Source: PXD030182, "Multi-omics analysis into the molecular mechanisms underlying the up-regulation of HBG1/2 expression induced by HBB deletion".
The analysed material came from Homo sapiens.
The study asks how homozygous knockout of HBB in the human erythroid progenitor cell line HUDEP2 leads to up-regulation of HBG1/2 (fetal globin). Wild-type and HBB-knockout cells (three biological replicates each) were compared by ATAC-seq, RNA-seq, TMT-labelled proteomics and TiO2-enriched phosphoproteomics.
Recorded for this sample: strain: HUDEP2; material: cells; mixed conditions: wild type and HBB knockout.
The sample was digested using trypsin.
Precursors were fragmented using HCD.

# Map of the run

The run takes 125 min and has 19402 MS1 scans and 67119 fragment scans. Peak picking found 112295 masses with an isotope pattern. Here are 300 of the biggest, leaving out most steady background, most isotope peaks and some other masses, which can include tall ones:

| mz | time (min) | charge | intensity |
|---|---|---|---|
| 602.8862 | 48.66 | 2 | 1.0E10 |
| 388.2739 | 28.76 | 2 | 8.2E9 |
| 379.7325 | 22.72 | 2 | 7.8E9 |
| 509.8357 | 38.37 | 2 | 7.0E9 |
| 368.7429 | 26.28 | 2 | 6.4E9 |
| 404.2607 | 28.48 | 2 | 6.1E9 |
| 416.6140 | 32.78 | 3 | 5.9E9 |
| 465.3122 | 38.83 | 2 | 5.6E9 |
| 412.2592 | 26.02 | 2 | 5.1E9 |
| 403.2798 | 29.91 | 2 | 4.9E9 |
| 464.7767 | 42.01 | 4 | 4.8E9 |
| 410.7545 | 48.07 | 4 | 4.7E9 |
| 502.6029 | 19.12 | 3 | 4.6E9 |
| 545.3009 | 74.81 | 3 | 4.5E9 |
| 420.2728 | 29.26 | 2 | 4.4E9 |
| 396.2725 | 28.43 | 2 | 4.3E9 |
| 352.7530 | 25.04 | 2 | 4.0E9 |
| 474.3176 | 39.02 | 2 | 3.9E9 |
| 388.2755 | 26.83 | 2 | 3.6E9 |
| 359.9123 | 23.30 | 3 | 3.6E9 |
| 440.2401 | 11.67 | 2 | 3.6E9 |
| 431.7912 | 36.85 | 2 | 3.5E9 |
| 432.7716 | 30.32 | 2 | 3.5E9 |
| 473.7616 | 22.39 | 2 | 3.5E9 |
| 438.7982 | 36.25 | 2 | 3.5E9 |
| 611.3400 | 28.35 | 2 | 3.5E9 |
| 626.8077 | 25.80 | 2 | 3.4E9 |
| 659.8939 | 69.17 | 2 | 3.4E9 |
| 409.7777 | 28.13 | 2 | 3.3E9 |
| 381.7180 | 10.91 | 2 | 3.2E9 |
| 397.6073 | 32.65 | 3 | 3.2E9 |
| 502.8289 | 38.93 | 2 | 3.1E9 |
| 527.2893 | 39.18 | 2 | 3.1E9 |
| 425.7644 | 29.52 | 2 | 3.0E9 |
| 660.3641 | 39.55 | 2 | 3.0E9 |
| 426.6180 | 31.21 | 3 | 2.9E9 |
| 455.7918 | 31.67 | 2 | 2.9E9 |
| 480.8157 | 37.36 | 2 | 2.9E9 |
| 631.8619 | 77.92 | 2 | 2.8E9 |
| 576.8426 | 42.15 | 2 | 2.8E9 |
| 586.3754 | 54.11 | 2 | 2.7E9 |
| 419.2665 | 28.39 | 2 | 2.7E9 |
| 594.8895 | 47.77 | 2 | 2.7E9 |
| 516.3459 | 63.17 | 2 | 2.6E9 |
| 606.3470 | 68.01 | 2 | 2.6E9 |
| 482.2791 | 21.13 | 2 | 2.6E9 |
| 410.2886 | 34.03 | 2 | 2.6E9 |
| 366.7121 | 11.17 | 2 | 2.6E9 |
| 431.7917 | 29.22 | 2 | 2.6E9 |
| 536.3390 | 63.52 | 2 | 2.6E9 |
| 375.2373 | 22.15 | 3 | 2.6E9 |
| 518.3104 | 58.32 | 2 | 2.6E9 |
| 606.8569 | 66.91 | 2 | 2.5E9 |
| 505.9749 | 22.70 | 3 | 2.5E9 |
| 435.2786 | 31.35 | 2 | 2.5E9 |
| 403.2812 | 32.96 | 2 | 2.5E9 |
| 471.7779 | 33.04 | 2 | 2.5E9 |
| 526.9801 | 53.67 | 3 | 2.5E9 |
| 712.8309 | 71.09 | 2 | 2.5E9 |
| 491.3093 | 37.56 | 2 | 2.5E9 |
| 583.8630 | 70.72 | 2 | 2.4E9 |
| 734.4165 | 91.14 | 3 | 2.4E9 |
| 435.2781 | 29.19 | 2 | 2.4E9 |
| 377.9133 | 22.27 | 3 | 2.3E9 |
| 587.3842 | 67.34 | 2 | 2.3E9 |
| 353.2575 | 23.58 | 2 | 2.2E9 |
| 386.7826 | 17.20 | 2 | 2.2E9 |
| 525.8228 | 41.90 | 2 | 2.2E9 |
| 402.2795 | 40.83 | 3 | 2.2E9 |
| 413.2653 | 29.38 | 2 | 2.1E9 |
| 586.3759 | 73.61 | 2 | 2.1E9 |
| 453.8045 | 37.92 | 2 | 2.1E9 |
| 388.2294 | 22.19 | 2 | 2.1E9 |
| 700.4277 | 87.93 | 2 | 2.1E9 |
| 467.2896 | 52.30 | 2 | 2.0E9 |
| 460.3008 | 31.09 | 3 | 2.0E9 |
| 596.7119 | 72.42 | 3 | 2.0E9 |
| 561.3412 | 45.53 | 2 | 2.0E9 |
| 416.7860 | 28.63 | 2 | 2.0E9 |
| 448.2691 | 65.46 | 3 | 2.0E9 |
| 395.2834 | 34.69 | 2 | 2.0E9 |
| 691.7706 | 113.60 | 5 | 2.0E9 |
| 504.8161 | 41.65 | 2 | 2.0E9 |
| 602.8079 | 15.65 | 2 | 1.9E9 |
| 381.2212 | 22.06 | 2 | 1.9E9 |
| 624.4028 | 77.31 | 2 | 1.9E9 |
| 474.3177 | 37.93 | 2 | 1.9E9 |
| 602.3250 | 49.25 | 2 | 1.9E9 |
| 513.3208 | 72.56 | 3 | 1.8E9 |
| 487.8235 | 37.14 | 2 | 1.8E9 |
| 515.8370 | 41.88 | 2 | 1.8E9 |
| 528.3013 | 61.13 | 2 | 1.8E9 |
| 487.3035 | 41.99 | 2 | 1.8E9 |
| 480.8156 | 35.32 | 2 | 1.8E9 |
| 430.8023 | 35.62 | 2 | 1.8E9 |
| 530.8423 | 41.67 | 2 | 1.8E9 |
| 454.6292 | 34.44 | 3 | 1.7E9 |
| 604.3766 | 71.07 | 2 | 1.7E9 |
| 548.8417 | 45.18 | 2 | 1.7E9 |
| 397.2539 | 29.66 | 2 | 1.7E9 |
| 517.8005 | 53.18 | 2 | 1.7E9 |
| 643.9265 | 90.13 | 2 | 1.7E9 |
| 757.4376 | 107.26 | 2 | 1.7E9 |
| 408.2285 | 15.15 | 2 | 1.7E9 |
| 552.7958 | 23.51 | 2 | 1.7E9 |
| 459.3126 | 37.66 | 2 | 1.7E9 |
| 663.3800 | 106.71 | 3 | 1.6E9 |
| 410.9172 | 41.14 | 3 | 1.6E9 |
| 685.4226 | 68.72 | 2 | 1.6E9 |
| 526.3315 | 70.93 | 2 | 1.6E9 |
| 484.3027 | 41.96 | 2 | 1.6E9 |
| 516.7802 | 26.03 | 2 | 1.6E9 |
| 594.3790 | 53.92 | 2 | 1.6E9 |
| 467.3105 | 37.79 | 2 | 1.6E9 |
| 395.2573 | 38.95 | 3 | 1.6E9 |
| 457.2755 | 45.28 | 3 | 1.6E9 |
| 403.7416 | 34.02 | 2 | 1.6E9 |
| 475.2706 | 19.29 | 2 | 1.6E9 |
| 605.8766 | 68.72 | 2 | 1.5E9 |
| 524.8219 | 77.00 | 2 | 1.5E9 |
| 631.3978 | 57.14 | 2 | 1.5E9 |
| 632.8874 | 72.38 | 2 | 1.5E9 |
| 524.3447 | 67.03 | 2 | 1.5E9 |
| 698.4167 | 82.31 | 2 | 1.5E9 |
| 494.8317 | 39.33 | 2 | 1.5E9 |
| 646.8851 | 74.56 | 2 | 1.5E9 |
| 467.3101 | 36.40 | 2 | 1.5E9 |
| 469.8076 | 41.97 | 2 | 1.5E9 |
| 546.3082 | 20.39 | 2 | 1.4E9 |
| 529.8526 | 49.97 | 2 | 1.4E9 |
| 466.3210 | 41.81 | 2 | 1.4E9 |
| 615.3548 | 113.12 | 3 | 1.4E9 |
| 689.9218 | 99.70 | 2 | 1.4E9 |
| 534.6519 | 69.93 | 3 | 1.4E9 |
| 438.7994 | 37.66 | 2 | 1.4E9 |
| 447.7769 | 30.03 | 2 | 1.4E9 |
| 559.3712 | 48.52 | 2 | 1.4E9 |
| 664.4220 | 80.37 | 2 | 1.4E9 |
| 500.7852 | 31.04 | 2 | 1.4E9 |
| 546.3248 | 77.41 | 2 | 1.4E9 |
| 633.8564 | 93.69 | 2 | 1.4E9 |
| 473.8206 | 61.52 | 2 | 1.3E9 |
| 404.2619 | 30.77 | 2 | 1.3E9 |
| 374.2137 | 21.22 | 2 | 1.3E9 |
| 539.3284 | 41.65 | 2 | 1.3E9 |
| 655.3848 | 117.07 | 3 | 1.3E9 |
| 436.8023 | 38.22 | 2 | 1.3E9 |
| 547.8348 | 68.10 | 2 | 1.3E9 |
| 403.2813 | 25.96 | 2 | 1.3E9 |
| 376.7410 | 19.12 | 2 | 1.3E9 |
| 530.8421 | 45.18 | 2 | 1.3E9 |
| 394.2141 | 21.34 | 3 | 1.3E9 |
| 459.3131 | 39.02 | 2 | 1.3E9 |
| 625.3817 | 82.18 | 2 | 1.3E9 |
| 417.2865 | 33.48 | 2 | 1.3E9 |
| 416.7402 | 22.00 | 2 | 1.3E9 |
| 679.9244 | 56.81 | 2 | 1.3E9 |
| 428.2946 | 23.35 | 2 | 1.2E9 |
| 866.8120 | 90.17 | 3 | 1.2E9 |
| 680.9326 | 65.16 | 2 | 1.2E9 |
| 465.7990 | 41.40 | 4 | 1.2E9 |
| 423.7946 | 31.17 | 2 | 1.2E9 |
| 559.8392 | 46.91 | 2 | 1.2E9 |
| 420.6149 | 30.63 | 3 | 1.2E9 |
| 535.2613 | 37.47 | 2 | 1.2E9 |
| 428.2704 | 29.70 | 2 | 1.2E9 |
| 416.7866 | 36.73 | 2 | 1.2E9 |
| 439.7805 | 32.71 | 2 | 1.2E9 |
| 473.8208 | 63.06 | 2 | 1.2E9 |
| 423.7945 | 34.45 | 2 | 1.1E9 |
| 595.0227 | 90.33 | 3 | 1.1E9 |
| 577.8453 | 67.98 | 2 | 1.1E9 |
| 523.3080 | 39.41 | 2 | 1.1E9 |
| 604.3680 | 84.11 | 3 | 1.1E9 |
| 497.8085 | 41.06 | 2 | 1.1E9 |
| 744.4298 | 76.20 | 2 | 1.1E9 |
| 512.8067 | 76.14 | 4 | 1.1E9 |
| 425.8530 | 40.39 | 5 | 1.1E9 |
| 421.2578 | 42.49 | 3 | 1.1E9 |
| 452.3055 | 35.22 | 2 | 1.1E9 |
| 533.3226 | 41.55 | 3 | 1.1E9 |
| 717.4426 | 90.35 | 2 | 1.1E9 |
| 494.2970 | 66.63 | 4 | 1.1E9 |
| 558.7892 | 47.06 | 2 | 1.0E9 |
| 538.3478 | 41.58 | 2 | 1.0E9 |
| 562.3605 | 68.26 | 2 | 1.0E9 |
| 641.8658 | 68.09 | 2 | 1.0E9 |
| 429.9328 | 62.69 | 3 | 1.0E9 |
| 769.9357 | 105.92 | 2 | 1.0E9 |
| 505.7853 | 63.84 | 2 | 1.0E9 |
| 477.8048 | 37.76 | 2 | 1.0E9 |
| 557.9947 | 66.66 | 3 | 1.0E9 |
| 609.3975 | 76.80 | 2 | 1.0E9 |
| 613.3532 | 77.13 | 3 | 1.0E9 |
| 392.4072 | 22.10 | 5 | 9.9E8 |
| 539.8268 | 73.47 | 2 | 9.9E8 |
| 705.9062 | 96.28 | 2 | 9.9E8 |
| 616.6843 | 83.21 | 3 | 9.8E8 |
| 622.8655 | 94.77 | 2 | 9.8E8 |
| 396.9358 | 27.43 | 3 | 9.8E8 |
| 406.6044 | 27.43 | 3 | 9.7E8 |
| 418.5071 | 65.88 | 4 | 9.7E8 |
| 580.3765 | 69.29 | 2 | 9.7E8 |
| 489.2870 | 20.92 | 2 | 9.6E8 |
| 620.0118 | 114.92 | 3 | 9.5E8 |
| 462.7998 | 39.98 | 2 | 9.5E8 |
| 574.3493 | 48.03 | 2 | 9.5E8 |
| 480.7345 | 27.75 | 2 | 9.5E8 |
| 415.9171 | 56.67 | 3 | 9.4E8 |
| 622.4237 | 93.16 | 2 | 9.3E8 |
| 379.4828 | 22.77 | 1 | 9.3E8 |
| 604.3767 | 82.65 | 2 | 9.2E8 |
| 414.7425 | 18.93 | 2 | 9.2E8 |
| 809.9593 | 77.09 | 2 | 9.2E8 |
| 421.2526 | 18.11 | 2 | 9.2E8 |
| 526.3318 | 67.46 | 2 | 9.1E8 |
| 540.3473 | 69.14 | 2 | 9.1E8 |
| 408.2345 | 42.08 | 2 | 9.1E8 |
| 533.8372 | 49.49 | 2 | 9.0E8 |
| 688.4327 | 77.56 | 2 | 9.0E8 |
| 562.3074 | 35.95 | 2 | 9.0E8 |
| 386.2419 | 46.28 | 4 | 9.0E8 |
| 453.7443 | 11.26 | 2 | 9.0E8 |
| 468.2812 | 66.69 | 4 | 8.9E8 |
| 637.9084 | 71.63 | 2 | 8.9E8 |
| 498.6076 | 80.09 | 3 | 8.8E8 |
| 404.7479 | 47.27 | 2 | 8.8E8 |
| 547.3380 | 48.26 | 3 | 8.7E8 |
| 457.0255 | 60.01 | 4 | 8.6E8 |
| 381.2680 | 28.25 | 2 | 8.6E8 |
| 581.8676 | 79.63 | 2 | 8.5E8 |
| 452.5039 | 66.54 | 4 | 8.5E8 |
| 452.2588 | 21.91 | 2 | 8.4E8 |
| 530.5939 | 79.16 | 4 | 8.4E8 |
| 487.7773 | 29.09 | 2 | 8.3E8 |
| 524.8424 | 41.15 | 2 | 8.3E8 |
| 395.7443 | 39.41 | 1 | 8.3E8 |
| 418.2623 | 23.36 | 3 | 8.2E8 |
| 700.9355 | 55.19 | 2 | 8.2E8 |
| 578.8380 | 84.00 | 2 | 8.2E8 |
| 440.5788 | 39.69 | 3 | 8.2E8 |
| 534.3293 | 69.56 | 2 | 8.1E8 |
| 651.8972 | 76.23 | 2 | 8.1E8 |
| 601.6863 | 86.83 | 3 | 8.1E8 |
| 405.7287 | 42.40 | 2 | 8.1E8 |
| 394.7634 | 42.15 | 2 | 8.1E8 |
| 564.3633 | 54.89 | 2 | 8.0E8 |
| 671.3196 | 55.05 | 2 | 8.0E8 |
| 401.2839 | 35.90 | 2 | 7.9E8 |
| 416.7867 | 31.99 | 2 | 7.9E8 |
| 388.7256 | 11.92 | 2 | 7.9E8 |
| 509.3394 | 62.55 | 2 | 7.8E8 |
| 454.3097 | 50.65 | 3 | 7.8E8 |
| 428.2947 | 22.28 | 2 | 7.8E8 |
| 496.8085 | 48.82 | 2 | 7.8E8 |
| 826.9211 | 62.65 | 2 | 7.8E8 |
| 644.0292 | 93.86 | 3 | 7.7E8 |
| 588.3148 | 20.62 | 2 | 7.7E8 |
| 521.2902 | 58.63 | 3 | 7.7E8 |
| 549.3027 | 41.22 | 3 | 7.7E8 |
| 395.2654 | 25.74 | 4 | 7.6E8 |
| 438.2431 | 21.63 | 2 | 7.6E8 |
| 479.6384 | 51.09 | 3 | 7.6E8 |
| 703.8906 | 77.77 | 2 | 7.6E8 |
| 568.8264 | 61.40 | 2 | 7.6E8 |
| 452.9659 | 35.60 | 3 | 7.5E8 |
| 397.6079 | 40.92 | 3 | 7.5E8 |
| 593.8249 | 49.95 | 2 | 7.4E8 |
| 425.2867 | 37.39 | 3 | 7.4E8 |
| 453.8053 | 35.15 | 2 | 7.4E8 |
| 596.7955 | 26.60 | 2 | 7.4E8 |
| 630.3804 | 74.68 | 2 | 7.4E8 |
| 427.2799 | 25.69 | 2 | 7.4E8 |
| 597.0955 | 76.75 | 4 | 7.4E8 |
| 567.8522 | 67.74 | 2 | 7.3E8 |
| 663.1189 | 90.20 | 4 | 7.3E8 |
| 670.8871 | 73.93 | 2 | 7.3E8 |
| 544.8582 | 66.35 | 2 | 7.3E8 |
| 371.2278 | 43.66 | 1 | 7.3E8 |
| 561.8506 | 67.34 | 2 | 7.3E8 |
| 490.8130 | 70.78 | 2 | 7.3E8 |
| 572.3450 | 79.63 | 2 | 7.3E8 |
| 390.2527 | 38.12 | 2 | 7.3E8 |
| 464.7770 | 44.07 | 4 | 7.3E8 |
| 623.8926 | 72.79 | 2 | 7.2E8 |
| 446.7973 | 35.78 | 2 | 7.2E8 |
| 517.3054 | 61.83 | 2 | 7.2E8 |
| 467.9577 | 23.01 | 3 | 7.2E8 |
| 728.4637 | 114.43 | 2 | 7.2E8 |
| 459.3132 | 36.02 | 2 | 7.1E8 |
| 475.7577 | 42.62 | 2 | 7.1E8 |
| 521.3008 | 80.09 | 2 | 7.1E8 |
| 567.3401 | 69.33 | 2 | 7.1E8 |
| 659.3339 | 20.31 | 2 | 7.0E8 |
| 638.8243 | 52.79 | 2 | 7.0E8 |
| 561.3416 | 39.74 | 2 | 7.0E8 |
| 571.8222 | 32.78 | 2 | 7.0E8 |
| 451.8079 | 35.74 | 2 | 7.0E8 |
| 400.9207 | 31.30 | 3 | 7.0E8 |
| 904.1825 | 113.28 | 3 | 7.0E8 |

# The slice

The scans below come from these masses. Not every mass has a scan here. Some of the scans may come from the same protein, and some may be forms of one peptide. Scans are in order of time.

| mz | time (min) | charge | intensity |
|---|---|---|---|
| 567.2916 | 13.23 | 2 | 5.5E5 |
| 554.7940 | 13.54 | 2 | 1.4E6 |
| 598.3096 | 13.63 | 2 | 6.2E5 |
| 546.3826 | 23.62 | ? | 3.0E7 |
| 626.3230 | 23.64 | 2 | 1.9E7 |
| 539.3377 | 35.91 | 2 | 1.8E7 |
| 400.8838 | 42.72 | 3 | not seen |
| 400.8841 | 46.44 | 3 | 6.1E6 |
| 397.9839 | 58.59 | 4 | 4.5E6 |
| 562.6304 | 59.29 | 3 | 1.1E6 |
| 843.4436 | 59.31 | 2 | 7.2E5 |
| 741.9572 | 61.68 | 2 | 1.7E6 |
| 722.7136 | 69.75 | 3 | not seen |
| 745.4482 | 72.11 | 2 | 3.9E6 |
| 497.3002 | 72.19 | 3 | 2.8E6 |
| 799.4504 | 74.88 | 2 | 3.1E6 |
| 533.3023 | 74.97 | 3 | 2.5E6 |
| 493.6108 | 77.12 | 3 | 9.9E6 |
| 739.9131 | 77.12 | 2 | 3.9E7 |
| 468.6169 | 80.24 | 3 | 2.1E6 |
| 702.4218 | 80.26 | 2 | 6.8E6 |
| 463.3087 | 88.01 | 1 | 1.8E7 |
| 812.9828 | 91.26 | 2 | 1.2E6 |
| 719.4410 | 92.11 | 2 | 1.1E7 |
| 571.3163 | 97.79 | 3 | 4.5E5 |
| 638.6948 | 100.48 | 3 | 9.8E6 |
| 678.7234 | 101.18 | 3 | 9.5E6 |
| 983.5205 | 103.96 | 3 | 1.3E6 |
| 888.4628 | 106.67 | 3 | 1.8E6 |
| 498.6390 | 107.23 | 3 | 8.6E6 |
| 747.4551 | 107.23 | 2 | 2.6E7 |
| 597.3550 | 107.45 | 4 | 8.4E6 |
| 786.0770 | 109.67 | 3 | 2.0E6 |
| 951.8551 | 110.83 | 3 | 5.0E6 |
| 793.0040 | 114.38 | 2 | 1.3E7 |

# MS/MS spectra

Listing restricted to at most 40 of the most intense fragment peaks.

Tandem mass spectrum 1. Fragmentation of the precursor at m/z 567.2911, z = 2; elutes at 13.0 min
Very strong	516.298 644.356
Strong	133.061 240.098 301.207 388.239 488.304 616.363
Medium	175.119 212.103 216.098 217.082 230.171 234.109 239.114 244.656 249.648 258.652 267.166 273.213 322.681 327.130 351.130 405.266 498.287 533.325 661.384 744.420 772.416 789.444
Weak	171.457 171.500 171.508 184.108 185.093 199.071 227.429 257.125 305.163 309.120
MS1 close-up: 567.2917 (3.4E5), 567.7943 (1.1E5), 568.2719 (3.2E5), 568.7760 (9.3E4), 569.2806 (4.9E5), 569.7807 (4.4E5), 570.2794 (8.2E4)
Interpretation: [+229.1629]-ASQQQQTN (confidence 0.99)
From: Nibrin (NBN, O60934)
Marked peaks:
133.061 y1
234.109 y2
301.207 b1
388.239 b2
516.298 b3
644.356 b4
772.416 b5
216.098 y2-H2O
217.082 y2-NH3
498.287 b3-H2O
273.213 a1
488.304 a3
616.363 a4
744.420 a5
257.125 int(QQ)
230.171 cleaved tag

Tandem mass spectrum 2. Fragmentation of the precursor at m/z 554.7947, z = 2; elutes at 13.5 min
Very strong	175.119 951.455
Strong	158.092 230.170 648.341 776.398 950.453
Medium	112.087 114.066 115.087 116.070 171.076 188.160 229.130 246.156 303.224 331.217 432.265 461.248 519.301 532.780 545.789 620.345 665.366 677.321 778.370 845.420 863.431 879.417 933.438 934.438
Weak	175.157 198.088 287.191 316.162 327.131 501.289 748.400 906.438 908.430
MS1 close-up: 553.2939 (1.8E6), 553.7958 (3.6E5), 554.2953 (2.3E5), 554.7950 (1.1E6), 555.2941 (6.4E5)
Interpretation: [+229.1629]-TTSEQSAR (confidence 0.99)
From: ATP synthase F(1) complex subunit gamma, mitochondrial (ATP5F1C, P36542)
Marked peaks:
175.119 y1
246.156 y2
461.248 y4
677.321 y6
778.370 y7
331.217 b1
432.265 b2
519.301 b3
648.341 b4
776.398 b5
863.431 b6
158.092 y1-NH3
229.130 y2-NH3
316.162 y3-NH3
501.289 b3-H2O
845.420 b6-H2O
303.224 a1
620.345 a4
748.400 a5
545.789 parent-H2O 2+
112.087 imm. R-NH3
230.170 cleaved tag

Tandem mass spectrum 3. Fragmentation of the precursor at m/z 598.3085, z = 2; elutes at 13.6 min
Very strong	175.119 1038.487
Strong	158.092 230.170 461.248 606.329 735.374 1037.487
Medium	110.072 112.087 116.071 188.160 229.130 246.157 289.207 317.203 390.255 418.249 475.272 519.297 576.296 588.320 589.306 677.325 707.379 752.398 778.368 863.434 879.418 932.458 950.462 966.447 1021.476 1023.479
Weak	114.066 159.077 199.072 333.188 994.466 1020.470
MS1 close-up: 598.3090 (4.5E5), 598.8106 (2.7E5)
Relative to scan 2, the neutral mass is about 87.03 Da heavier. The peaks in common include scan 2's y1, y2, y4, y6 and y7. Moved by the same mass: scan 2's b1 to 418.249 (b2 here), b2 to 519.297 (b3 here), b3 to 606.329 (b4 here), b4 to 735.374 (b5 here), b5 to 863.434 (b6 here).
Interpretation: [+229.1629]-STTSEQSAR (confidence 0.99)
From: ATP synthase F(1) complex subunit gamma, mitochondrial (ATP5F1C, P36542)
Marked peaks:
175.119 y1
246.157 y2
333.188 y3
461.248 y4
677.325 y6
778.368 y7
879.418 y8
317.203 b1
418.249 b2
519.297 b3
606.329 b4
735.374 b5
863.434 b6
950.462 b7
158.092 y1-NH3
229.130 y2-NH3
588.320 b4-H2O
932.458 b7-H2O
289.207 a1
390.255 a2
707.379 a5
589.306 parent-H2O 2+
159.077 int(SA)
112.087 imm. R-NH3
230.170 cleaved tag

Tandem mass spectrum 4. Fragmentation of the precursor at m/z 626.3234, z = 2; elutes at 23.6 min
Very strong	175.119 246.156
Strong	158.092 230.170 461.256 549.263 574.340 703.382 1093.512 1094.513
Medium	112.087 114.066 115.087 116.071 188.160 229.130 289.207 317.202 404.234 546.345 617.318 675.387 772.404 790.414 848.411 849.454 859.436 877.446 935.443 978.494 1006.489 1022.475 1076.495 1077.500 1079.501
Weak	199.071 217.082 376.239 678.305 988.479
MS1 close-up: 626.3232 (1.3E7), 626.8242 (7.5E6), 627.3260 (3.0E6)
Interpretation: [+229.1629]-SSGLESSEAR (confidence 0.99)
From: ADP-ribosylation factor GTPase-activating protein 2 (ARFGAP2, Q8N6H7)
Marked peaks:
175.119 y1
246.156 y2
549.263 y5
678.305 y6
848.411 y8
935.443 y9
317.202 b1
404.234 b2
461.256 b3
574.340 b4
703.382 b5
790.414 b6
877.446 b7
1006.489 b8
158.092 y1-NH3
229.130 y2-NH3
772.404 b6-H2O
859.436 b7-H2O
988.479 b8-H2O
289.207 a1
376.239 a2
546.345 a4
675.387 a5
849.454 a7
978.494 a8
617.318 parent-H2O 2+
199.071 int(ES-H2O)
217.082 int(ES)
112.087 imm. R-NH3
230.170 cleaved tag

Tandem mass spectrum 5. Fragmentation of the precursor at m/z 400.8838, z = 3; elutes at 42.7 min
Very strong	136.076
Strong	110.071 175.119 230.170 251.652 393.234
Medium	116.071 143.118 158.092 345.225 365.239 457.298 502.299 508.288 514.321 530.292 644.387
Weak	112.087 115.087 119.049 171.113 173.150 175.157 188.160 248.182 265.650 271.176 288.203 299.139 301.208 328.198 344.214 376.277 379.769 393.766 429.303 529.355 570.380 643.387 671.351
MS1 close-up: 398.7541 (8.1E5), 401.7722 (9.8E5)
Interpretation: [+229.1629]-YHYYGIR (confidence 0.45) or [+229.1629]-YHYYGLR (confidence 0.45)
The sequence fits with Ile and with Leu.
From: DNA-binding protein RFX2 (RFX2, P48378) (or a close relative)
Marked peaks (top candidate):
175.119 y1
288.203 y2
345.225 y3
508.288 y4
671.351 y5
393.234 b1
530.292 b2
265.650 b2 2+
158.092 y1-NH3
271.176 y2-NH3
328.198 y3-NH3
365.239 a1
502.299 a2
143.118 int(GI-CO)
171.113 int(GI)
110.071 imm. H
112.087 imm. R-NH3
136.076 imm. Y
230.170 cleaved tag

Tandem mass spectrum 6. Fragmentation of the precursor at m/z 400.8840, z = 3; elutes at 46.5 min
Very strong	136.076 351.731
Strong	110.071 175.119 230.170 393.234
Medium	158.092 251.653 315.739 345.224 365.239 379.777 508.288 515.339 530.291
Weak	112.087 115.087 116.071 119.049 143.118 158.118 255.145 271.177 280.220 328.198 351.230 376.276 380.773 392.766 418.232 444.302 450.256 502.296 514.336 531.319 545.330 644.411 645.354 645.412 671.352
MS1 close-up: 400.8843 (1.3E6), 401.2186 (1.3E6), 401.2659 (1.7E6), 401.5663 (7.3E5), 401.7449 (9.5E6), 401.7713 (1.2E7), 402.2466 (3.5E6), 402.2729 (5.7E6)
Interpretation: [+229.1629]-YHYYGIR (confidence 0.45) or [+229.1629]-YHYYGLR (confidence 0.45)
The sequence fits with Ile and with Leu.
From: DNA-binding protein RFX2 (RFX2, P48378) (or a close relative)
Marked peaks (top candidate):
175.119 y1
345.224 y3
508.288 y4
671.352 y5
393.234 b1
530.291 b2
158.092 y1-NH3
271.177 y2-NH3
328.198 y3-NH3
365.239 a1
502.296 a2
110.071 imm. H
112.087 imm. R-NH3
136.076 imm. Y
230.170 cleaved tag

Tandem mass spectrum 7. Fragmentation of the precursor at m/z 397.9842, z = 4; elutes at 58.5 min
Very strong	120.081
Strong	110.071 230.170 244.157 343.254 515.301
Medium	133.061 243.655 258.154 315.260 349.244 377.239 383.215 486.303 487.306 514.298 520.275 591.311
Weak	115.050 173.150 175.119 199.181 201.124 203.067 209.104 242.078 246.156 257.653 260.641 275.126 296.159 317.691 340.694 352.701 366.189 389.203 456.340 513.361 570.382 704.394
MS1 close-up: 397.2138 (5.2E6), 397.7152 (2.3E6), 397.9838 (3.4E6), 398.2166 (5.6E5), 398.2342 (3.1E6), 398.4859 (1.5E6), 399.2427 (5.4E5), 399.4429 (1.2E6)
Interpretation: [+229.1629]-IIGGSDLIAHHAR (confidence 0.99)
From: Nibrin (NBN, O60934)
Marked peaks:
175.119 y1
246.156 y2
383.215 y3
520.275 y4
260.641 y4 2+
591.311 y5
296.159 y5 2+
704.394 y6
352.701 y6 2+
343.254 b1
456.340 b2
513.361 b3
570.382 b4
366.189 y3-NH3
315.260 a1
110.071 imm. H
230.170 cleaved tag

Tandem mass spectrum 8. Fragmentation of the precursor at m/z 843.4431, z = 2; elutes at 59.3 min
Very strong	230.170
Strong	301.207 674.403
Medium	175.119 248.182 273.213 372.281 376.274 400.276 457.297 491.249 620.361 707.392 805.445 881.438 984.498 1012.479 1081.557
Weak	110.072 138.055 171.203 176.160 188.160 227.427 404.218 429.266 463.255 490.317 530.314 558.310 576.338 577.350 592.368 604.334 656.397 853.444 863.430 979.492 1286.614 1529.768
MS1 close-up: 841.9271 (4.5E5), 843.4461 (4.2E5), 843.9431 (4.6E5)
Interpretation: [+229.1629]-AVGYSC[+71.0371]MPSNK[+229.1629] (confidence 0.90)
From: Nucleoporin p54 (NUP54, Q7Z3B4)
Marked peaks:
376.274 y1
490.317 y2
577.350 y3
674.403 y4
805.445 y5
979.492 y6
1286.614 y9
301.207 b1
400.276 b2
457.297 b3
620.361 b4
707.392 b5
881.438 b6
1012.479 b7
656.397 y4-H2O
863.430 b6-H2O
273.213 a1
372.281 a2
592.368 a4
853.444 a6
230.170 cleaved tag

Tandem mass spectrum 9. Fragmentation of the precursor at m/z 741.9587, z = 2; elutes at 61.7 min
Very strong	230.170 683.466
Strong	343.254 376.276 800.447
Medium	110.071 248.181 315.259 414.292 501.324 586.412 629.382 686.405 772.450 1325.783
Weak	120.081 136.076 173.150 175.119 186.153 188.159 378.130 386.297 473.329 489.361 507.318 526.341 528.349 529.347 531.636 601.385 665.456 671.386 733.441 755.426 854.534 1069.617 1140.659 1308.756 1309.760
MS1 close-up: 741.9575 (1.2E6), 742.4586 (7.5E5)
Interpretation: [+229.1629]-LASQGNPPLK[+229.1629] (confidence 0.99)
From: Peroxisomal bifunctional enzyme (EHHADH, Q08426)
Marked peaks:
376.276 y1
489.361 y2
586.412 y3
683.466 y4
854.534 y6
1069.617 y8
1140.659 y9
343.254 b1
414.292 b2
501.324 b3
629.382 b4
686.405 b5
800.447 b6
665.456 y4-H2O
315.259 a1
386.297 a2
473.329 a3
601.385 a4
772.450 a6
733.441 parent-NH3 2+
230.170 cleaved tag

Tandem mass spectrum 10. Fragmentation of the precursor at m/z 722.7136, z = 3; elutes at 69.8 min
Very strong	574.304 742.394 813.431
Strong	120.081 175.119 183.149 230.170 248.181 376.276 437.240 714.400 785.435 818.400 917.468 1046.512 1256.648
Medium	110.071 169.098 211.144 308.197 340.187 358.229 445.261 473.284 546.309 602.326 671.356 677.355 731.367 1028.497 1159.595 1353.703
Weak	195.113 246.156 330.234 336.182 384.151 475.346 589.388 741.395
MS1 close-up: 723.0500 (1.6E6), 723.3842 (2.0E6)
Interpretation: [+229.1629]-QSEPAAPPLEVSEEQVAR (confidence 0.99)
From: Ubiquitin-associated domain-containing protein 2 (UBAC2, Q8NBM4)
Marked peaks:
175.119 y1
246.156 y2
473.284 y4
602.326 y5
731.367 y6
818.400 y7
917.468 y8
1046.512 y9
1159.595 y10
1256.648 y11
1353.703 y12
677.355 y12 2+
358.229 b1
445.261 b2
574.304 b3
671.356 b4
742.394 b5
813.431 b6
1028.497 y9-H2O
330.234 a1
546.309 a3
714.400 a5
785.435 a6
169.098 int(PA)
183.149 int(PL-CO)
195.113 int(PP)
211.144 int(PL)
308.197 int(PPL)
340.187 int(PLE)
437.240 int(PPLE)
230.170 cleaved tag

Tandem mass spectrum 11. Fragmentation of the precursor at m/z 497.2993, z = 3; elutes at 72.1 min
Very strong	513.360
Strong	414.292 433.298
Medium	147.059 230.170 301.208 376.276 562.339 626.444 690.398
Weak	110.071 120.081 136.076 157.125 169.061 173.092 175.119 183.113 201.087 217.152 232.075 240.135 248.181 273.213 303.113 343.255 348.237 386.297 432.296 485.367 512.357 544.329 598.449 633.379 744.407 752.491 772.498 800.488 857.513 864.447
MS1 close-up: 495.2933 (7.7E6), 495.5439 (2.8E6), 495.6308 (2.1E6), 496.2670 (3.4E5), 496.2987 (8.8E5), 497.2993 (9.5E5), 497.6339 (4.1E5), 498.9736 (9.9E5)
Interpretation: [+229.1629]-AIVIC[+71.0371]GAEGK[+229.1629] (confidence 0.90)
From: Peroxisomal bifunctional enzyme (EHHADH, Q08426)
Marked peaks:
376.276 y1
433.298 y2
217.152 y2 2+
562.339 y3
633.379 y4
690.398 y5
864.447 y6
301.208 b1
414.292 b2
513.360 b3
626.444 b4
800.488 b5
857.513 b6
544.329 y3-H2O
273.213 a1
386.297 a2
485.367 a3
598.449 a4
772.498 a5
173.092 int(AE-CO)
201.087 int(AE)
232.075 int(C[+71.0371]G)
303.113 int(C[+71.0371]GA)
230.170 cleaved tag

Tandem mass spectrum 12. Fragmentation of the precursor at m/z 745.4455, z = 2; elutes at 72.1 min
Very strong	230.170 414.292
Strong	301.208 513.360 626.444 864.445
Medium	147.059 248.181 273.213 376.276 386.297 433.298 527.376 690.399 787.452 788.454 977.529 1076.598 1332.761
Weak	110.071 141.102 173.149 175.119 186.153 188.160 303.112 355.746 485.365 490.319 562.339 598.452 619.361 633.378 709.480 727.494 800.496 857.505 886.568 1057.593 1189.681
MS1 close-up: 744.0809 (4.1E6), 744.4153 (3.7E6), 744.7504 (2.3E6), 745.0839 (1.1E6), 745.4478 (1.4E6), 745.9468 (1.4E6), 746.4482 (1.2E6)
The same neutral mass as scan 11, in a different charge state and at about the same time. Shared peaks include scan 11's b5, b6, y1, y2, y3, y4, y5 and y6.
Interpretation: [+229.1629]-AIVIC[+71.0371]GAEGK[+229.1629] (confidence 0.90)
From: Peroxisomal bifunctional enzyme (EHHADH, Q08426)
Marked peaks:
376.276 y1
433.298 y2
562.339 y3
633.378 y4
690.399 y5
864.445 y6
977.529 y7
1076.598 y8
1189.681 y9
301.208 b1
414.292 b2
513.360 b3
626.444 b4
800.496 b5
857.505 b6
1057.593 b8
273.213 a1
386.297 a2
485.365 a3
598.452 a4
303.112 int(C[+71.0371]GA)
230.170 cleaved tag

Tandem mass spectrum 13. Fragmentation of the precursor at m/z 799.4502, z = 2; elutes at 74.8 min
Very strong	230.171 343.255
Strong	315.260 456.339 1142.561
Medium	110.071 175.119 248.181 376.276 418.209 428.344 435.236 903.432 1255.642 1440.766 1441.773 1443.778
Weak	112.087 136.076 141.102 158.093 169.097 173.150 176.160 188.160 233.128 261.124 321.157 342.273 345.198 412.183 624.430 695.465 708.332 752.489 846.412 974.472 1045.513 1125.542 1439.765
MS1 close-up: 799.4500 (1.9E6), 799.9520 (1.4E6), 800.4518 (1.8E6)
Interpretation: [+229.1629]-LLPAAGPAGGEPYR (confidence 0.99)
From: Nibrin (NBN, O60934)
Marked peaks:
175.119 y1
435.236 y3
846.412 y8
903.432 y9
974.472 y10
1045.513 y11
1142.561 y12
1255.642 y13
343.255 b1
456.339 b2
624.430 b4
695.465 b5
752.489 b6
158.093 y1-NH3
321.157 y2-NH3
418.209 y3-NH3
1125.542 y12-NH3
315.260 a1
428.344 a2
141.102 int(PA-CO)
169.097 int(PA)
233.128 int(PY-CO)
261.124 int(PY)
412.183 int(PAGGE)
112.087 imm. R-NH3
136.076 imm. Y
230.171 cleaved tag

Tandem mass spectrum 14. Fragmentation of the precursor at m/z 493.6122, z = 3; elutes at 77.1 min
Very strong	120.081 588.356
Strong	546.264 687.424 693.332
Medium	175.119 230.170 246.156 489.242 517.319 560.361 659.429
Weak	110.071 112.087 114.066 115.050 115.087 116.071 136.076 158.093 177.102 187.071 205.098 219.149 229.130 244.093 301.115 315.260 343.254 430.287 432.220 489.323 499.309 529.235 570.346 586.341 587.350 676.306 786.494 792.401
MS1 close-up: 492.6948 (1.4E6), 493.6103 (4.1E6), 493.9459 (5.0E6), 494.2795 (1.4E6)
Interpretation: [+229.1629]-LSSAVVFGGGEAR (confidence 0.99)
From: Nibrin (NBN, O60934)
Marked peaks:
175.119 y1
246.156 y2
432.220 y4
489.242 y5
546.264 y6
693.332 y7
792.401 y8
343.254 b1
430.287 b2
517.319 b3
588.356 b4
687.424 b5
786.494 b6
158.093 y1-NH3
229.130 y2-NH3
529.235 y6-NH3
676.306 y7-NH3
499.309 b3-H2O
570.346 b4-H2O
315.260 a1
489.323 a3
560.361 a4
659.429 a5
115.050 int(GG)
177.102 int(FG-CO)
187.071 int(GE)
205.098 int(FG)
244.093 int(GGE)
301.115 int(GGGE)
112.087 imm. R-NH3
120.081 imm. F
230.170 cleaved tag

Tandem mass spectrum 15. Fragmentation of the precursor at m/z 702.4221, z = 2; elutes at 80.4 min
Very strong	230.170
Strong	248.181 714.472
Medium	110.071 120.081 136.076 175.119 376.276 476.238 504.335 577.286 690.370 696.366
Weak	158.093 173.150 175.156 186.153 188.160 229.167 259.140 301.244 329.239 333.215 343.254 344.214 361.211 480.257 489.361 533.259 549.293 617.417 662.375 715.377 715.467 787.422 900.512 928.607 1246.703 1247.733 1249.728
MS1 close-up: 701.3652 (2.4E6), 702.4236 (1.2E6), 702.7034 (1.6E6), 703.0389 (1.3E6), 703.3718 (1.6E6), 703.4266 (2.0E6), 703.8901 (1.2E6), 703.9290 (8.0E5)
Interpretation: [+229.1629]-MDTLPIQK[+229.1629] (confidence 0.99)
From: Metalloendopeptidase OMA1, mitochondrial (OMA1, Q96E52)
Marked peaks:
376.276 y1
504.335 y2
617.417 y3
714.472 y4
928.607 y6
361.211 b1
476.238 b2
577.286 b3
690.370 b4
787.422 b5
900.512 b6
333.215 a1
549.293 a3
662.375 a4
230.170 cleaved tag

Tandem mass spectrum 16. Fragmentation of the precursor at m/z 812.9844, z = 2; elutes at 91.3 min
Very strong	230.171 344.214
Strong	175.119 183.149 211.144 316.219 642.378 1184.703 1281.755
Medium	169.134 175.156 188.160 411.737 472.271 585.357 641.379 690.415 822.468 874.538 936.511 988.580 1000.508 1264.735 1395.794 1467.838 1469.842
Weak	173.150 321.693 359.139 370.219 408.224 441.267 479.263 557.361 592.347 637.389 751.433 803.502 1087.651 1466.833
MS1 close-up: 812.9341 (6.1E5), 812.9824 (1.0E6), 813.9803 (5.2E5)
Interpretation: [+229.1629]-NPPVNAISTTLLR (confidence 0.99)
From: Peroxisomal bifunctional enzyme (EHHADH, Q08426)
Marked peaks:
175.119 y1
690.415 y6
803.502 y7
874.538 y8
988.580 y9
1087.651 y10
1184.703 y11
1281.755 y12
641.379 y12 2+
344.214 b1
441.267 b2
637.389 b4
751.433 b5
822.468 b6
1264.735 y12-NH3
316.219 a1
408.224 int(PPVN)
479.263 int(PPVNA)
592.347 int(PPVNAI)
230.171 cleaved tag

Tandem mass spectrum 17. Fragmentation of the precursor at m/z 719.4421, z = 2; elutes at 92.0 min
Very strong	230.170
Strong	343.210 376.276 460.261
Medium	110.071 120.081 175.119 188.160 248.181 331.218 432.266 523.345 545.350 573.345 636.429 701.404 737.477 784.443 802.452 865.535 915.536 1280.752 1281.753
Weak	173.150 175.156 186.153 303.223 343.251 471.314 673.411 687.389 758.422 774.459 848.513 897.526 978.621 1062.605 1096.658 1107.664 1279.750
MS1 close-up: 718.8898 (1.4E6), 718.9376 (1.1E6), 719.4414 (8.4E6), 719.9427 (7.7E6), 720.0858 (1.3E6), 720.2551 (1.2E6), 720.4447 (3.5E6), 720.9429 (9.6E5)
Interpretation: [+229.1629]-TEIQTLFK[+229.1629] (confidence 0.99)
From: ADP-ribosylation factor GTPase-activating protein 2 (ARFGAP2, Q8N6H7)
Marked peaks:
376.276 y1
523.345 y2
636.429 y3
737.477 y4
865.535 y5
978.621 y6
1107.664 y7
331.218 b1
460.261 b2
573.345 b3
701.404 b4
802.452 b5
915.536 b6
1062.605 b7
848.513 y5-NH3
784.443 b5-H2O
897.526 b6-H2O
303.223 a1
432.266 a2
545.350 a3
673.411 a4
774.459 a5
120.081 imm. F
230.170 cleaved tag

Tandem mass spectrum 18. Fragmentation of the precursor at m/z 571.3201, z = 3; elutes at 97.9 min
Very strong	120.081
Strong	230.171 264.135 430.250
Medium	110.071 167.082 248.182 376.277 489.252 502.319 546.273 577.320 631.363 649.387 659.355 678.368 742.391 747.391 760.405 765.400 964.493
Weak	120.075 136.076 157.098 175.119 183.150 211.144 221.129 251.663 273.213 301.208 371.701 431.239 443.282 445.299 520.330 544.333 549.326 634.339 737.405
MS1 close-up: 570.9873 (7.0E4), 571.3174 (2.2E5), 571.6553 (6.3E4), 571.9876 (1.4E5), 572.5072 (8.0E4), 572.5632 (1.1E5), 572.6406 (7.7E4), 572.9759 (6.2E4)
Interpretation: [+229.1629]-SGDGITFGVFGS[-18.0106]K[+229.1629] (confidence 0.90)
From: Nibrin (NBN, O60934)
Marked peaks:
376.277 y1
445.299 y2
502.319 y3
251.663 y3 2+
649.387 y4
489.252 b3
546.273 b4
659.355 b5
760.405 b6
964.493 b8
742.391 b6-H2O
631.363 a5
157.098 int(GV)
120.081 imm. F
230.171 cleaved tag

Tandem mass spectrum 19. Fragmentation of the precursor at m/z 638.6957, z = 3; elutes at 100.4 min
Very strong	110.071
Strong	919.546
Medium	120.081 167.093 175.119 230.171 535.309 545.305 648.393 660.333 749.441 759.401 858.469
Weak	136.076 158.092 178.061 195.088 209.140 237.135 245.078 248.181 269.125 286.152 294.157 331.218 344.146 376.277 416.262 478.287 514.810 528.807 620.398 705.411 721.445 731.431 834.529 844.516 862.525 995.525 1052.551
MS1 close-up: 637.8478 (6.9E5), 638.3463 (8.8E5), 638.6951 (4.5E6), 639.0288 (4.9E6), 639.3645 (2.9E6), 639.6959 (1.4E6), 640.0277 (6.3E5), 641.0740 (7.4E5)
Interpretation: [+229.1629]-TFGLTLGHVVDEIQR (confidence 0.99)
From: Peroxisomal bifunctional enzyme (EHHADH, Q08426)
Marked peaks:
175.119 y1
416.262 y3
545.305 y4
660.333 y5
759.401 y6
858.469 y7
995.525 y8
1052.551 y9
331.218 b1
478.287 b2
535.309 b3
648.393 b4
749.441 b5
862.525 b6
919.546 b7
528.807 b8 2+
158.092 y1-NH3
286.152 y2-NH3
731.431 b5-H2O
844.516 b6-H2O
620.398 a4
721.445 a5
834.529 a6
167.093 int(GH-CO)
195.088 int(GH)
209.140 int(HV-CO)
237.135 int(HV)
245.078 int(DE)
294.157 int(GHV)
344.146 int(VDE)
110.071 imm. H
120.081 imm. F
230.171 cleaved tag

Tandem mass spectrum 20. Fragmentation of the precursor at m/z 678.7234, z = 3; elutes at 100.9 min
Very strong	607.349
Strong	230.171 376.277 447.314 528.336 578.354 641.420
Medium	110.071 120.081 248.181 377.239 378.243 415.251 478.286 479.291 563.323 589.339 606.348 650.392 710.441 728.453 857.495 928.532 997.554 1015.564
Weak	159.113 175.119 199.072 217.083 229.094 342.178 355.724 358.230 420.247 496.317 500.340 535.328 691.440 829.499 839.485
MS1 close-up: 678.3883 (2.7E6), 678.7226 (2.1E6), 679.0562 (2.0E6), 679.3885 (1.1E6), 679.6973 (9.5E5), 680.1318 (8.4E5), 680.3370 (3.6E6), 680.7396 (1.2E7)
Interpretation: [+229.1629]-QGLLSEASVNNLMAK[+229.1629] as its M+1 isotope (confidence 0.99)
From: Mediator of RNA polymerase II transcription subunit 24 (MED24, O75448)
Marked peaks:
376.277 y1
447.314 y2
578.354 y3
691.440 y4
358.230 b1
415.251 b2
528.336 b3
641.420 b4
728.453 b5
857.495 b6
928.532 b7
1015.564 b8
710.441 b5-H2O
839.485 b6-H2O
997.554 b8-H2O
500.340 a3
829.499 a6
199.072 int(SE-H2O)
217.083 int(SE)
229.094 int(NN)
342.178 int(NNL)
230.171 cleaved tag

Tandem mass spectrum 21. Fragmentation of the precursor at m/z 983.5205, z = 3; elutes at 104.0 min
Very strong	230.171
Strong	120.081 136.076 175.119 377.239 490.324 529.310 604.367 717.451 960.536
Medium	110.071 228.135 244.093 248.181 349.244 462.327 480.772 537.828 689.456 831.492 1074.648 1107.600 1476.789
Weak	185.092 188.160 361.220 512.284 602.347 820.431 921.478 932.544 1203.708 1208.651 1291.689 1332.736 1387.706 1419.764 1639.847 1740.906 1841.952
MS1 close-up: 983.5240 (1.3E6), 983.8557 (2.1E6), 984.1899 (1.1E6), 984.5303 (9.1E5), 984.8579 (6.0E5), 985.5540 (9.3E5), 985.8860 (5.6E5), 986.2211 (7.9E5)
Interpretation: [+229.1629]-FINLNEFTTYGSEESTK[+229.1629]PASVR (confidence 0.99)
From: Mediator of RNA polymerase II transcription subunit 24 (MED24, O75448)
Marked peaks:
175.119 y1
361.220 y3
529.310 y5
1074.648 y8
537.828 y8 2+
602.347 y9 2+
1332.736 y10
1419.764 y11
1476.789 y12
1639.847 y13
820.431 y13 2+
1740.906 y14
1841.952 y15
921.478 y15 2+
377.239 b1
490.324 b2
604.367 b3
717.451 b4
831.492 b5
960.536 b6
1107.600 b7
1208.651 b8
512.284 y5-NH3
1291.689 b9-H2O
349.244 a1
462.327 a2
689.456 a4
932.544 a6
228.135 int(IN)
244.093 int(NE)
120.081 imm. F
136.076 imm. Y
230.171 cleaved tag

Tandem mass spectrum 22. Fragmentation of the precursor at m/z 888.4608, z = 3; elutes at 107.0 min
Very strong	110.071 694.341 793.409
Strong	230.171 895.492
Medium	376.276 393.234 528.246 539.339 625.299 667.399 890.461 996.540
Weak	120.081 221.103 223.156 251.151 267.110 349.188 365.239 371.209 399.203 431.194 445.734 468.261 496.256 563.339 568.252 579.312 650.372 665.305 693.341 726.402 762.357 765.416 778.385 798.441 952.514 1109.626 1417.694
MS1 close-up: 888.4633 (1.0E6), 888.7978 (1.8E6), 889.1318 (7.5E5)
Interpretation: [+229.1629]-YWDVPPPGFEHITPMQYK[+229.1629] (confidence 0.99)
From: Splicing factor U2AF 65 kDa subunit (U2AF2, P26368)
Marked peaks:
376.276 y1
539.339 y2
667.399 y3
798.441 y4
895.492 y5
996.540 y6
1109.626 y7
393.234 b1
579.312 b2
694.341 b3
793.409 b4
890.461 b5
1417.694 b10
650.372 y3-NH3
365.239 a1
765.416 a4
223.156 int(HI-CO)
251.151 int(HI)
267.110 int(EH)
349.188 int(PPPG)
399.203 int(PPGF)
431.194 int(PGFE)
496.256 int(PPPGF)
528.246 int(PPGFE)
568.252 int(PGFEH)
625.299 int(PPPGFE)
665.305 int(PPGFEH)
110.071 imm. H
120.081 imm. F
230.171 cleaved tag

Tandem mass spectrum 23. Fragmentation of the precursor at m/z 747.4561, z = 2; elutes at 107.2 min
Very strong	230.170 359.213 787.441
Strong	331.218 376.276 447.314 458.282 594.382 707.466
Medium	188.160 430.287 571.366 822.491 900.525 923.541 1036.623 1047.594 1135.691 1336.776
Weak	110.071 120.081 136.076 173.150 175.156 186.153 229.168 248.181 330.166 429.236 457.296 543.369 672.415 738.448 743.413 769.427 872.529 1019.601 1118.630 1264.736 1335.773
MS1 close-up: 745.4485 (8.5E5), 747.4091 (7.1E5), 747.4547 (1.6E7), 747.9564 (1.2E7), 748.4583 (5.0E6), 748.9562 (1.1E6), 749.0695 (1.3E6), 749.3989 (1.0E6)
Interpretation: [+229.1629]-EVLTDIFAK[+229.1629] (confidence 0.99)
From: Mediator of RNA polymerase II transcription subunit 24 (MED24, O75448)
Marked peaks:
376.276 y1
447.314 y2
594.382 y3
707.466 y4
822.491 y5
923.541 y6
1036.623 y7
1135.691 y8
359.213 b1
458.282 b2
571.366 b3
672.415 b4
787.441 b5
900.525 b6
1047.594 b7
1118.630 b8
1019.601 y7-NH3
769.427 b5-H2O
331.218 a1
430.287 a2
543.369 a3
872.529 a6
738.448 parent-H2O 2+
330.166 int(LTD)
429.236 int(VLTD)
120.081 imm. F
230.170 cleaved tag

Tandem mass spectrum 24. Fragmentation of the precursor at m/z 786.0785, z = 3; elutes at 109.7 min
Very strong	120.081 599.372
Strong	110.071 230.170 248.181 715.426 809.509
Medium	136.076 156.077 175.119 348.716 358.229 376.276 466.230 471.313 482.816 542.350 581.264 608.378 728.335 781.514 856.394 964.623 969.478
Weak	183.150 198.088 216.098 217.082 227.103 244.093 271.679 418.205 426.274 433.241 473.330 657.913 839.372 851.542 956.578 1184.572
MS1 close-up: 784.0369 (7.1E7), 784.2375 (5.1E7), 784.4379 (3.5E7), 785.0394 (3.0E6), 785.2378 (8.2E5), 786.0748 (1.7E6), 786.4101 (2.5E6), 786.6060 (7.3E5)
Interpretation: [+229.1629]-QLAGPLFSENTLQFYNER (confidence 0.99)
From: Mediator of RNA polymerase II transcription subunit 24 (MED24, O75448)
Marked peaks:
175.119 y1
418.205 y3
581.264 y4
728.335 y5
856.394 y6
969.478 y7
1184.572 y9
358.229 b1
471.313 b2
542.350 b3
599.372 b4
809.509 b6
956.578 b7
839.372 y6-NH3
781.514 a6
198.088 int(NT-H2O)
216.098 int(NT)
217.082 int(SE)
244.093 int(EN)
120.081 imm. F
136.076 imm. Y
230.170 cleaved tag

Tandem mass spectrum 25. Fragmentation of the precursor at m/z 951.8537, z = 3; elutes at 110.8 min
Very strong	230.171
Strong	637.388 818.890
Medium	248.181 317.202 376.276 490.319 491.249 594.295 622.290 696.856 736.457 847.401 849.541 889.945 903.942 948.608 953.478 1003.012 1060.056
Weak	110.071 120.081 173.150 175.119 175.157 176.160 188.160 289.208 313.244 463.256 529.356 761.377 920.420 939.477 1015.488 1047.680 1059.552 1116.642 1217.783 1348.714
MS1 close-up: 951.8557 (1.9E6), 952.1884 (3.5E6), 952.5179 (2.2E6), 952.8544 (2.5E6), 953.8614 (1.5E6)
Interpretation: [+229.1629]-SC[+71.0371]MPSNK[+229.1629]DEDGLVVLVFNK[+229.1629] (confidence 0.90)
From: Nucleoporin p54 (NUP54, Q7Z3B4)
Marked peaks:
376.276 y1
490.319 y2
637.388 y3
736.457 y4
849.541 y5
948.608 y6
1047.680 y7
1217.783 y9
1116.642 y16 2+
317.202 b1
491.249 b2
622.290 b3
920.420 b6
696.856 b8 2+
761.377 b9 2+
818.890 b10 2+
847.401 b11 2+
903.942 b12 2+
953.478 b13 2+
1003.012 b14 2+
1059.552 b15 2+
289.208 a1
463.256 a2
594.295 a3
120.081 imm. F
230.171 cleaved tag
1060.056 b15 2+ 13C

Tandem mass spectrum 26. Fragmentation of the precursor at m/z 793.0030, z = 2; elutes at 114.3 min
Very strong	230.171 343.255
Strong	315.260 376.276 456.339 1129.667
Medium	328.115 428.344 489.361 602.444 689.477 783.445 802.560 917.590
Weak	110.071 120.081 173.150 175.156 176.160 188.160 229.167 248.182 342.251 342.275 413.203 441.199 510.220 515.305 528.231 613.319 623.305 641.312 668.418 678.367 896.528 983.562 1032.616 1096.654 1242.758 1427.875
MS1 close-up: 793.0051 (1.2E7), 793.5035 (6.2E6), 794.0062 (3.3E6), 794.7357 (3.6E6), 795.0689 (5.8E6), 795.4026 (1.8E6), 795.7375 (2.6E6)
Interpretation: [+229.1629]-LIPDDLSLLK[+229.1629] (confidence 0.99)
From: NFATC2-interacting protein (NFATC2IP, Q8NCF5)
Marked peaks:
376.276 y1
489.361 y2
602.444 y3
689.477 y4
802.560 y5
917.590 y6
1032.616 y7
1129.667 y8
1242.758 y9
343.255 b1
456.339 b2
668.418 b4
783.445 b5
896.528 b6
983.562 b7
1096.654 b8
315.260 a1
428.344 a2
328.115 int(PDD)
441.199 int(IPDD)
528.231 int(PDDLS)
641.312 int(PDDLSL)
230.171 cleaved tag

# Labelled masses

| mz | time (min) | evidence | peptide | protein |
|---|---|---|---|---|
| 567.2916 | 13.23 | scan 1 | [+229.1629]-ASQQQQTN | NBN |
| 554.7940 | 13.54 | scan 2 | [+229.1629]-TTSEQSAR | ATP5F1C |
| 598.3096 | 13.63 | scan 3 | [+229.1629]-STTSEQSAR | ATP5F1C |
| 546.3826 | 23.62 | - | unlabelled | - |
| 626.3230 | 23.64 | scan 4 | [+229.1629]-SSGLESSEAR | ARFGAP2 |
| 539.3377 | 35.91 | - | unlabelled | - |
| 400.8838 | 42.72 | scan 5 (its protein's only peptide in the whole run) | [+229.1629]-YHYYGIR (I or L uncertain) | RFX2 (or a close relative) (rests on one peptide) |
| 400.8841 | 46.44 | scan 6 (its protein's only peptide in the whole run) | [+229.1629]-YHYYGIR (I or L uncertain) | RFX2 (or a close relative) (rests on one peptide) |
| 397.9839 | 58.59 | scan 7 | [+229.1629]-IIGGSDLIAHHAR | NBN |
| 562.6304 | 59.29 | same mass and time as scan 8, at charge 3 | [+229.1629]-AVGYSC[+71.0371]MPSNK[+229.1629] | NUP54 |
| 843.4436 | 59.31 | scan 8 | [+229.1629]-AVGYSC[+71.0371]MPSNK[+229.1629] | NUP54 |
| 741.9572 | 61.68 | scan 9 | [+229.1629]-LASQGNPPLK[+229.1629] | EHHADH |
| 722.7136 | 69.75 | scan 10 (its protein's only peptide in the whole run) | [+229.1629]-QSEPAAPPLEVSEEQVAR | UBAC2 (rests on one peptide) |
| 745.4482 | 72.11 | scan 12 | [+229.1629]-AIVIC[+71.0371]GAEGK[+229.1629] | EHHADH |
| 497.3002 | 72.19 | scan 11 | [+229.1629]-AIVIC[+71.0371]GAEGK[+229.1629] | EHHADH |
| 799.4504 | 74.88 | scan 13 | [+229.1629]-LLPAAGPAGGEPYR | NBN |
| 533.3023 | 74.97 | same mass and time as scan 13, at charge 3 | [+229.1629]-LLPAAGPAGGEPYR | NBN |
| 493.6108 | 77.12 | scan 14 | [+229.1629]-LSSAVVFGGGEAR | NBN |
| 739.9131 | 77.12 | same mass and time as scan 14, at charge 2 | [+229.1629]-LSSAVVFGGGEAR | NBN |
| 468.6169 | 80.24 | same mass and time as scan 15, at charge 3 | [+229.1629]-MDTLPIQK[+229.1629] | OMA1 |
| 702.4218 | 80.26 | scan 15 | [+229.1629]-MDTLPIQK[+229.1629] | OMA1 |
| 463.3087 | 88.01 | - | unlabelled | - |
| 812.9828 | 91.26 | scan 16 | [+229.1629]-NPPVNAISTTLLR | EHHADH |
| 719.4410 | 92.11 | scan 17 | [+229.1629]-TEIQTLFK[+229.1629] | ARFGAP2 |
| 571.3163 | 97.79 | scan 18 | [+229.1629]-SGDGITFGVFGS[-18.0106]K[+229.1629] | NBN |
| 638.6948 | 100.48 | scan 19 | [+229.1629]-TFGLTLGHVVDEIQR | EHHADH |
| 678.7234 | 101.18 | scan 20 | [+229.1629]-QGLLSEASVNNLMAK[+229.1629] as its M+1 isotope | MED24 |
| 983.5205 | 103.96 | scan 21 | [+229.1629]-FINLNEFTTYGSEESTK[+229.1629]PASVR | MED24 |
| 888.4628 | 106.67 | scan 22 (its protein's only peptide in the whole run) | [+229.1629]-YWDVPPPGFEHITPMQYK[+229.1629] | U2AF2 (rests on one peptide) |
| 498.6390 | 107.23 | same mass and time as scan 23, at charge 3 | [+229.1629]-EVLTDIFAK[+229.1629] | MED24 |
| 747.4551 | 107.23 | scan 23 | [+229.1629]-EVLTDIFAK[+229.1629] | MED24 |
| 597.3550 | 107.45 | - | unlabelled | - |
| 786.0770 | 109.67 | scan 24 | [+229.1629]-QLAGPLFSENTLQFYNER | MED24 |
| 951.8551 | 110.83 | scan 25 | [+229.1629]-SC[+71.0371]MPSNK[+229.1629]DEDGLVVLVFNK[+229.1629] | NUP54 |
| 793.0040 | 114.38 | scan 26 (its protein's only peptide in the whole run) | [+229.1629]-LIPDDLSLLK[+229.1629] | NFATC2IP (rests on one peptide) |

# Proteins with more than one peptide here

- Scans 1, 7, 13, 14 and 18: 5 peptides of Nibrin (NBN, O60934). These scans cover residues 4-17, 93-105, 238-250, 446-453 and 702-714 of its 754 residues.
- Scans 2 and 3: 2 peptides of ATP synthase F(1) complex subunit gamma, mitochondrial (ATP5F1C, P36542). These scans cover residues 245-253 of its 298 residues.
- Scans 4 and 17: 2 peptides of ADP-ribosylation factor GTPase-activating protein 2 (ARFGAP2, Q8N6H7). These scans cover residues 8-15 and 413-422 of its 521 residues.
- Scans 8 and 25: 2 peptides of Nucleoporin p54 (NUP54, Q7Z3B4). These scans cover residues 175-197 of its 507 residues.
- Scans 9, 11, 12, 16 and 19: 4 peptides of Peroxisomal bifunctional enzyme (EHHADH, Q08426). These scans cover residues 18-30, 47-56, 71-85 and 701-710 of its 723 residues.
- Scans 20, 21, 23 and 24: 4 peptides of Mediator of RNA polymerase II transcription subunit 24 (MED24, O75448). These scans cover residues 370-384, 468-489, 645-662 and 709-717 of its 989 residues.